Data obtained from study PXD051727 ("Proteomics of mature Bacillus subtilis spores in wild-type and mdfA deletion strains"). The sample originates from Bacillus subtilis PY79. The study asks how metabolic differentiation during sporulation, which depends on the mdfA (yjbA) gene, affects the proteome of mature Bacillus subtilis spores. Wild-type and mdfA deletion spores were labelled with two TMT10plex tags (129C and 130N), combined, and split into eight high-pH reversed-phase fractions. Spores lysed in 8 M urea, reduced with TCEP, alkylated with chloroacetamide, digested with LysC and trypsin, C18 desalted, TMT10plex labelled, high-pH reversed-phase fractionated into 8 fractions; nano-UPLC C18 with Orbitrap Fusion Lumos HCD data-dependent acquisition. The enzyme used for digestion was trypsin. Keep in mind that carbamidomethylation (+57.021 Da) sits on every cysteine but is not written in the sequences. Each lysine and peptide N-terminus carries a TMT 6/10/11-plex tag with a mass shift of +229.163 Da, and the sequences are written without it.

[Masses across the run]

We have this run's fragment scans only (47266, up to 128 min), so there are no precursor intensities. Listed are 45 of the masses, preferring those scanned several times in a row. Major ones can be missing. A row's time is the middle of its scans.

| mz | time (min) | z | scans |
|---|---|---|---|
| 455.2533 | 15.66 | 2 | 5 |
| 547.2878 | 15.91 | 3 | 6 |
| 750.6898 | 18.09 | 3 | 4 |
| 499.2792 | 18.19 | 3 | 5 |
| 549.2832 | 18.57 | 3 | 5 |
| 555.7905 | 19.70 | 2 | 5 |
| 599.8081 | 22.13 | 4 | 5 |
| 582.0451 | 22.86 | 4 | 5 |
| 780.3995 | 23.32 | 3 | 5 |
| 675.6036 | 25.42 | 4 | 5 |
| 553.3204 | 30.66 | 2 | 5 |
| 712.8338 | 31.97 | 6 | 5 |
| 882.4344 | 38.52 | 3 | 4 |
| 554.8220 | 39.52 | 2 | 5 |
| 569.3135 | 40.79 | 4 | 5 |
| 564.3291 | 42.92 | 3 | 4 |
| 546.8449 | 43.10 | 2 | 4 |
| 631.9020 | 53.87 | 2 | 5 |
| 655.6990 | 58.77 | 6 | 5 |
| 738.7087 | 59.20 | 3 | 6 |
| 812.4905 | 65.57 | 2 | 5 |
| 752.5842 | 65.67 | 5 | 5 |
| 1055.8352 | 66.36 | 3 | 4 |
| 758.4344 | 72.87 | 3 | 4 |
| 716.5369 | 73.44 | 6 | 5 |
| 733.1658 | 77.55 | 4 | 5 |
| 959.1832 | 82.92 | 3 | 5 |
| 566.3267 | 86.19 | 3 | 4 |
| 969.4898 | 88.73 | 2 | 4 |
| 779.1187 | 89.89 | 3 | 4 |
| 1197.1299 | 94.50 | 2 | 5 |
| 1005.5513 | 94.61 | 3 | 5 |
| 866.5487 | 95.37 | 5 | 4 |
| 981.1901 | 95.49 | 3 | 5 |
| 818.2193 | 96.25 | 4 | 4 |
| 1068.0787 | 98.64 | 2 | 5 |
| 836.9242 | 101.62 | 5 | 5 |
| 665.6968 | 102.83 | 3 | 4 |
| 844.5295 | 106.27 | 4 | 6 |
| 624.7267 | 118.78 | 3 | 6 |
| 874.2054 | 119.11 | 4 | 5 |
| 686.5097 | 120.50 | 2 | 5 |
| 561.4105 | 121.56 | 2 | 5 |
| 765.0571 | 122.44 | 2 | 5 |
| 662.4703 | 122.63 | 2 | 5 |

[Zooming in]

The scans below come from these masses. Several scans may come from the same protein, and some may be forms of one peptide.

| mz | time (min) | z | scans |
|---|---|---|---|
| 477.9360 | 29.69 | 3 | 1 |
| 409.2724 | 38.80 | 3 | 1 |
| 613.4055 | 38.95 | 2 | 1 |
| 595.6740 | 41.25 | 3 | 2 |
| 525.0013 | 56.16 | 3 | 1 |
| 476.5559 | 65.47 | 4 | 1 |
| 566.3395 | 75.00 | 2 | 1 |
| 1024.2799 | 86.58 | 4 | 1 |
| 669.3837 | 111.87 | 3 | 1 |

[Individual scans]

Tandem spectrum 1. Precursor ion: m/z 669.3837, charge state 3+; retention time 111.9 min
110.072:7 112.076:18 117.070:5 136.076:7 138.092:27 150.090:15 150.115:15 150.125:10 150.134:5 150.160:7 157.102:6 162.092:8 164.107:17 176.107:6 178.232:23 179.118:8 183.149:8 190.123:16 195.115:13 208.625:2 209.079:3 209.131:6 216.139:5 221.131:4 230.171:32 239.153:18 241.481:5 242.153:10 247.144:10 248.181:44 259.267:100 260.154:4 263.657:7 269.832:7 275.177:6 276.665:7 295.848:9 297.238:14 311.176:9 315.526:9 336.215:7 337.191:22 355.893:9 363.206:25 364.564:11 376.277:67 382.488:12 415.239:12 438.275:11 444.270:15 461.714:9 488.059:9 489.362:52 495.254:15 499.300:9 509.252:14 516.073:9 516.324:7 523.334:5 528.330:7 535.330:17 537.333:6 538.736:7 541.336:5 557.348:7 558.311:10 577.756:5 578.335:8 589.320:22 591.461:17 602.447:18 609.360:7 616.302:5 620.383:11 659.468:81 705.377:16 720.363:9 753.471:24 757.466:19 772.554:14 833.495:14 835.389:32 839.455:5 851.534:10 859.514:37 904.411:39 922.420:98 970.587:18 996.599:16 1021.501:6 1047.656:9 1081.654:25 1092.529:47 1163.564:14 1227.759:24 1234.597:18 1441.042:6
Labelled peaks: 230.17: intact tag; 242.15: int(IGA); 376.28: y1; 489.36: y2; 589.32: b3; 602.45: y3; 659.47: y4; 720.36: b4; 772.55: y5; 835.39: b5; 904.41: b6-H2O; 922.42: b6; 1092.53: b8; 1163.56: b9; 1234.60: b10
Hits:
1. FPDMDSIGAAIGILK [confident, 99%]
From: Cyclic-di-AMP phosphodiesterase GdpP (gdpP, P37484)

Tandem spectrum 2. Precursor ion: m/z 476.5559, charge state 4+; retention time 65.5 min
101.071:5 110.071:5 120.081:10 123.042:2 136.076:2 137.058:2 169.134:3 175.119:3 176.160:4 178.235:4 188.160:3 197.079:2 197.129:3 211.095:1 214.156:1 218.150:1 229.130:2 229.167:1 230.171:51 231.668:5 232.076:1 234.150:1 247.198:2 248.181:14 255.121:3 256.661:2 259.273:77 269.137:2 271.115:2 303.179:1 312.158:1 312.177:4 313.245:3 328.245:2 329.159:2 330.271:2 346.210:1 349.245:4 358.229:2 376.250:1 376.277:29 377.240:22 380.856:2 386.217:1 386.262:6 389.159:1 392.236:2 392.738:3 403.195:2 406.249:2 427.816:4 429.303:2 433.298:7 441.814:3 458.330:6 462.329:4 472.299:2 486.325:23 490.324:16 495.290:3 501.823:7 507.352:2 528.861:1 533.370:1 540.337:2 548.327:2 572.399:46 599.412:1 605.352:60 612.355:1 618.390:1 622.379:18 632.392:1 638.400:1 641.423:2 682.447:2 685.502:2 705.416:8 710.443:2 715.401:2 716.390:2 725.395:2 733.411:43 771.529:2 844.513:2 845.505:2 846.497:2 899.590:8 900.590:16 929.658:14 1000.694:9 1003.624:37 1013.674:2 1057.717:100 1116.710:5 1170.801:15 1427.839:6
Labelled peaks: 101.07: imm. Q; 120.08: imm. F; 169.13: int(PV-CO); 197.13: int(PV); 230.17: intact tag; 349.25: a1; 376.28: y1; 377.24: b1; 429.30: int(AK); 462.33: a2; 472.30: precursor-NH3++++; 486.33: int(GAK); 490.32: b2; 572.40: y3; 599.41: int(LGAK); 605.35: b3; 641.42: y8-NH3++; 705.42: a4; 715.40: b4-H2O; 716.39: b4-NH3; 733.41: b4; 846.50: b5; 929.66: y4; 1000.69: y5; 1057.72: y6; 1170.80: y7
Hits:
1. FIDQLGAKPVK [confident, 99%]
From: Galactose-1-phosphate uridylyltransferase (galT, P39575)

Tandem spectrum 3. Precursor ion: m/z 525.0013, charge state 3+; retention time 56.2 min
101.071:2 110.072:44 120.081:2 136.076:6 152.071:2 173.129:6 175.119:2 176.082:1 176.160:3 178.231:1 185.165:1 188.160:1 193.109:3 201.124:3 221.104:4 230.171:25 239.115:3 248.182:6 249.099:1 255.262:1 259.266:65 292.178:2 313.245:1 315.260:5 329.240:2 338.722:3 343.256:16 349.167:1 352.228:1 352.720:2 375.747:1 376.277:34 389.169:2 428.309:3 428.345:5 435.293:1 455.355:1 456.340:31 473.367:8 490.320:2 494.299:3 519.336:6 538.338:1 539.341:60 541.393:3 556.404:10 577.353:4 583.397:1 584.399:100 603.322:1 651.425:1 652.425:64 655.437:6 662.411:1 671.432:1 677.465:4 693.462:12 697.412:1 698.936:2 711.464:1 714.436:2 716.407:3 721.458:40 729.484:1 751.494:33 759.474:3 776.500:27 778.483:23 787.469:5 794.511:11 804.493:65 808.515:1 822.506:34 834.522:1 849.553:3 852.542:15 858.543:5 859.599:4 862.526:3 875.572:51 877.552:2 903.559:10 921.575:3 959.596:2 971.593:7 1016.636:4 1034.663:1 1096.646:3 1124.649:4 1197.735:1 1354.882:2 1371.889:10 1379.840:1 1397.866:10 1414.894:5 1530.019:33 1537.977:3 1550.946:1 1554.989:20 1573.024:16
Labelled peaks: 101.07: imm. Q; 110.07: imm. H; 136.08: imm. Y; 173.13: int(TV-CO); 201.12: int(TV); 221.10: int(HT-H2O); 230.17: intact tag; 239.12: int(HT); 315.26: a1; 343.26: b1; 352.23: b4-H2O++; 352.72: b4-NH3++; 376.28: y1; 428.35: a2; 456.34: b2; 539.34: y2; 556.40: a3; 584.40: b3; 652.43: y3; 693.46: a4; 721.46: b4; 751.49: y4; 794.51: a5; 804.49: b5-H2O; 822.51: b5; 852.54: y5; 903.56: b6-H2O; 921.58: b6; 971.59: y6-H2O; 1034.66: b7
Hits:
1. LIQHTVLYK [confident, 99%]
From: Cyclic-di-AMP phosphodiesterase GdpP (gdpP, P37484)

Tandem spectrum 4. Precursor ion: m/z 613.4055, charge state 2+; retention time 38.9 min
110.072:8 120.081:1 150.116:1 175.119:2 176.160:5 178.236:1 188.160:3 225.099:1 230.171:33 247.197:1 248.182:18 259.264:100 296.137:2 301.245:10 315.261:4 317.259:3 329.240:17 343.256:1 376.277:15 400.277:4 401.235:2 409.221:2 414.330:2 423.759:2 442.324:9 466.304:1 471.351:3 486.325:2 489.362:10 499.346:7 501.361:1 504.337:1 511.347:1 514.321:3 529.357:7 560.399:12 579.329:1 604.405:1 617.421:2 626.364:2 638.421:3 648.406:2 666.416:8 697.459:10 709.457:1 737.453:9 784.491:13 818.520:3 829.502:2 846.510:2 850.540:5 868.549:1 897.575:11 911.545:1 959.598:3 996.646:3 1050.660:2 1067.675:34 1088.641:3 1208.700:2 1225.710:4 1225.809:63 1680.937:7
Labelled peaks: 110.07: imm. H; 230.17: intact tag; 296.14: int(SHA); 301.25: a1; 329.24: b1; 376.28: y1; 409.22: int(ISHA); 414.33: a2; 442.32: b2; 471.35: y2-H2O; 489.36: y2; 501.36: a3; 511.35: b3-H2O; 529.36: b3; 560.40: y3; 604.41: precursor-H2O++; 638.42: a4; 648.41: b4-H2O; 666.42: b4; 697.46: y4; 709.46: a5; 737.45: b5; 784.49: y5; 850.54: b6; 897.58: y6; 1225.81: precursor
Hits:
1. VISHALK [confident, 99%]
From: Cyclic-di-AMP phosphodiesterase GdpP (gdpP, P37484)

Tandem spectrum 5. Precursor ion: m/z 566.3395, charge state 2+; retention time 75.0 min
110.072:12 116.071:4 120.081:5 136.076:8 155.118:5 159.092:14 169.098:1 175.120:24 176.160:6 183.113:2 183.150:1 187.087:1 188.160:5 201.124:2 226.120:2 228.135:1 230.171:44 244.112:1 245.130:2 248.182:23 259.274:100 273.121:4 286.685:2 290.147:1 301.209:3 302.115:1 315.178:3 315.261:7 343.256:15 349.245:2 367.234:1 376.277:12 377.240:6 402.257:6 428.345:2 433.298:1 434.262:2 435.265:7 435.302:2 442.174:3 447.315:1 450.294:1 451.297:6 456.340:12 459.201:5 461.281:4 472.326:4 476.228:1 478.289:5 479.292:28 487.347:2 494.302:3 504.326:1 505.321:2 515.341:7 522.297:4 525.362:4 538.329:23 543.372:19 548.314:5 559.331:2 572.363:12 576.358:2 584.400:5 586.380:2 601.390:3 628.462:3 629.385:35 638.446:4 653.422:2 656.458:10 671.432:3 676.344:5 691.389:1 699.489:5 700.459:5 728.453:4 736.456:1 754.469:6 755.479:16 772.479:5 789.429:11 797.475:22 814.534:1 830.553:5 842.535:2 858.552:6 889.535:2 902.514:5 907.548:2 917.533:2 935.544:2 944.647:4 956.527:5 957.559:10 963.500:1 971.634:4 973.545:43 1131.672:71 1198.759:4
Labelled peaks: 159.09: imm. W; 175.12: y1; 230.17: intact tag; 273.12: y2-NH3; 290.15: y2; 315.26: a1; 343.26: b1; 428.35: a2; 456.34: b2; 459.20: y3-NH3; 476.23: y3; 525.36: b3-H2O; 543.37: b3; 628.46: a4; 638.45: b4-H2O; 656.46: b4; 676.34: y5; 789.43: y6; 842.54: b5; 957.56: b6; 1131.67: precursor
Hits:
1. LISIWDR [confident, 99%]
From: Galactose-1-phosphate uridylyltransferase (galT, P39575)

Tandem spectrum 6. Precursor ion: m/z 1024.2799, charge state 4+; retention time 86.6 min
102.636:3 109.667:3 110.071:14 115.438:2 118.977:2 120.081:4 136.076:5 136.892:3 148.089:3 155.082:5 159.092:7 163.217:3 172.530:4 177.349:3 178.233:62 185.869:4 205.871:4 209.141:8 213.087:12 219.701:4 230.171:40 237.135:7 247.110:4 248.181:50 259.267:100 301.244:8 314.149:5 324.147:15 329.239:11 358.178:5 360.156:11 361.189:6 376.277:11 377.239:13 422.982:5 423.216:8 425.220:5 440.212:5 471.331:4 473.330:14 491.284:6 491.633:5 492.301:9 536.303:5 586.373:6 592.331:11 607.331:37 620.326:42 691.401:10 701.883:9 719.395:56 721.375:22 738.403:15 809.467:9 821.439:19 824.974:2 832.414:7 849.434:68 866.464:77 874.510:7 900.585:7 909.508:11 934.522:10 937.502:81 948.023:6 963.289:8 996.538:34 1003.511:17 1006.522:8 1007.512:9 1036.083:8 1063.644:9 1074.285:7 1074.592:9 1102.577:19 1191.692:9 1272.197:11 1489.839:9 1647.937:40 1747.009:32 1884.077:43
Labelled peaks: 110.07: imm. H; 120.08: imm. F; 136.08: imm. Y; 159.09: imm. W; 230.17: intact tag; 301.24: a1; 329.24: b1; 360.16: int(PDF); 376.28: y1; 423.22: int(WHV); 473.33: y2; 492.30: b2; 536.30: int(IWHV); 607.33: b3; 721.38: b4; 821.44: a5; 832.41: b5-NH3; 849.43: b5; 900.59: y6; 1003.51: b7; 1063.64: y7; 1102.58: b8; 1647.94: y12; 1747.01: y13; 1884.08: y14
Hits:
1. VYDNQPGVM[Oxidation]TNSPDFIWHVTNLQQYTGIRPK as its M+1 isotope [likely, 70%]
2. VYDNQPGVMTNSPDFIW[Oxidation]HVTNLQQYTGIRPK as its M+1 isotope [unlikely, 15%]
3. VYDNQPGVM[Oxidation]TN[Deamidated]SPDFIWHVTNLQQYTGIRPK [unlikely, 10%]
From: Penicillin V acylase (yxeI, P54948)

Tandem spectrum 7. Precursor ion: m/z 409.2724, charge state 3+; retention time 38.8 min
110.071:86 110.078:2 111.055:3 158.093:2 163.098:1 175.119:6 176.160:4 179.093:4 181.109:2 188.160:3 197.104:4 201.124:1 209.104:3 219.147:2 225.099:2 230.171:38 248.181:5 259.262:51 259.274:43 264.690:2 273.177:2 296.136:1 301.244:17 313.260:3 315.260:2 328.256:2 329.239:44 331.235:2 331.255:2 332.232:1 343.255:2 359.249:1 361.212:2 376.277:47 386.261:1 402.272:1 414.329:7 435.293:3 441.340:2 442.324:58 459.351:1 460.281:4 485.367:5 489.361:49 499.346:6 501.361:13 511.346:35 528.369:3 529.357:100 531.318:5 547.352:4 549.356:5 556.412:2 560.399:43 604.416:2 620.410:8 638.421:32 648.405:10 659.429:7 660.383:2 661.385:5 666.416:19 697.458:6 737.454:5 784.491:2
The same neutral mass as scan 4, in a different charge state and at about the same time. The peaks in common include that scan's b3, b4, b5, y1, y2, y3, y4 and y5.
Labelled peaks: 110.07: imm. H; 181.11: int(HA-CO); 197.10: int(SH-CO); 201.12: int(IS); 209.10: int(HA); 225.10: int(SH); 230.17: intact tag; 296.14: int(SHA); 301.24: a1; 329.24: b1; 359.25: y1-NH3; 376.28: y1; 414.33: a2; 442.32: b2; 489.36: y2; 501.36: a3; 511.35: b3-H2O; 529.36: b3; 560.40: y3; 638.42: a4; 648.41: b4-H2O; 666.42: b4; 697.46: y4; 737.45: b5; 784.49: y5
Hits:
1. VISHALK [confident, 99%]
From: Cyclic-di-AMP phosphodiesterase GdpP (gdpP, P37484)

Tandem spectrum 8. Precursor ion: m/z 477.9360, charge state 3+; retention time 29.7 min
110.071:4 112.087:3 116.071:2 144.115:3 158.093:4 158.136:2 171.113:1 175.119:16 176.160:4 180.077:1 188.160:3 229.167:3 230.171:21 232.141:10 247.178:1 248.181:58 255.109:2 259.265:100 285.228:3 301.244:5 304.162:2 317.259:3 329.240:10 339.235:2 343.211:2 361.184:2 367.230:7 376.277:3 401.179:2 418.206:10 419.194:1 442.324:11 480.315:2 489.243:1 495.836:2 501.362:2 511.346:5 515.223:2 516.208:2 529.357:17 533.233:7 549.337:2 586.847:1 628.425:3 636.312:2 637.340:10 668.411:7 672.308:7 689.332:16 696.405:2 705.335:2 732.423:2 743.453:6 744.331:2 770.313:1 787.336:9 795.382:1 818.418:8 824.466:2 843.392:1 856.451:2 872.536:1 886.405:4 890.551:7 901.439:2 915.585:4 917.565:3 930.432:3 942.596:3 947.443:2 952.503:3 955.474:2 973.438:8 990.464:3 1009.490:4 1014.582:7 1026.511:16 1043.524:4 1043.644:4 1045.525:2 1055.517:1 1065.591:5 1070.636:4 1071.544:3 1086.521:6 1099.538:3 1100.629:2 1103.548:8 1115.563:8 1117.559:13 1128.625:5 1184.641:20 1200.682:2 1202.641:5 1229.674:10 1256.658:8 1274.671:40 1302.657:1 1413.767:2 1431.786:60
Labelled peaks: none made
Hits: unknown

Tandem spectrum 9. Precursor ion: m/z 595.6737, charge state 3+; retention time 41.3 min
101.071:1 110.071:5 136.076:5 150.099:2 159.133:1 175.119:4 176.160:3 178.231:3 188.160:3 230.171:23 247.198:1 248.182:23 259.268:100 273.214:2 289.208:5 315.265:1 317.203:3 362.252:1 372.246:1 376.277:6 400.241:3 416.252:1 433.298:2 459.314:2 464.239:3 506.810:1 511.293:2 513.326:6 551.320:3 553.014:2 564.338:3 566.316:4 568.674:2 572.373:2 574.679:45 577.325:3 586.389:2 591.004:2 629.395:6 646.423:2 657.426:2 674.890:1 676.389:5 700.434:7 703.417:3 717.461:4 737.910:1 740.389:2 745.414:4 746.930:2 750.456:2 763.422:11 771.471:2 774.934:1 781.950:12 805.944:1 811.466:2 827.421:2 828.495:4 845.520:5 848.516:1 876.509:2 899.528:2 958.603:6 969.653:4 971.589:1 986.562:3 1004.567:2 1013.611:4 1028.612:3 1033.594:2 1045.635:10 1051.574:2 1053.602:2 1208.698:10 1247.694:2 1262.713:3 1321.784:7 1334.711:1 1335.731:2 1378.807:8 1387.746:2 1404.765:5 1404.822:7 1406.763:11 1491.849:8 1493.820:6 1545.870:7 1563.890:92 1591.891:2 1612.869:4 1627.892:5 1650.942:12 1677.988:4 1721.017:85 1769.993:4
Labelled peaks: 101.07: imm. Q; 136.08: imm. Y; 175.12: y1; 230.17: intact tag; 289.21: a1; 317.20: b1; 400.24: b2-CH4SO; 464.24: b2; 513.33: b3-CH4SO; 572.37: y3-NH3; 577.33: b3; 629.40: y4-NH3; 646.42: y4; 676.39: b4-CH4SO; 700.43: y5-NH3; 717.46: y5; 740.39: b4; 763.42: b5-CH4SO; 827.42: b5; 828.50: y6-NH3; 845.52: y6; 876.51: b6-CH4SO; 958.60: y7; 1004.57: b7-CH4SO; 1028.61: y8-NH3; 1045.64: y8; 1208.70: y9; 1321.78: y10; 1404.82: y11-CH4SO
Hits:
1. SM[Oxidation]LYSLQAGGKR [probable, 90%]
From: Farnesyl diphosphate synthase (ispA, P54383)

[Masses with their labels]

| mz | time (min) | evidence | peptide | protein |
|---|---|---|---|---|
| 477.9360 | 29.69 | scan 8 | unassigned | - |
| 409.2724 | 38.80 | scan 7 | VISHALK | gdpP |
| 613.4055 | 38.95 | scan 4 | VISHALK | gdpP |
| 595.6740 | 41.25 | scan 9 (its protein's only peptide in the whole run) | SM[Oxidation]LYSLQAGGKR | ispA (rests on one peptide) |
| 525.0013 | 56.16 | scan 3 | LIQHTVLYK | gdpP |
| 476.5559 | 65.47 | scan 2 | FIDQLGAKPVK | galT |
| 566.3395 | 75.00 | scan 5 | LISIWDR | galT |
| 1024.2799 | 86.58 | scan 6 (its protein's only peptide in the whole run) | VYDNQPGVM[Oxidation]TNSPDFIWHVTNLQQYTGIRPK as its M+1 isotope (modification uncertain) | yxeI (rests on one peptide) |
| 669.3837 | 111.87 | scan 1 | FPDMDSIGAAIGILK | gdpP |

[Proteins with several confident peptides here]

- Scans 1, 3, 4 and 7: 3 peptides of Cyclic-di-AMP phosphodiesterase GdpP (gdpP, P37484). These scans cover residues 325-331, 347-361 and 545-553 of its 659 residues.
- Scans 2 and 5: 2 peptides of Galactose-1-phosphate uridylyltransferase (galT, P39575). These scans cover residues 19-25 and 499-509 of its 513 residues.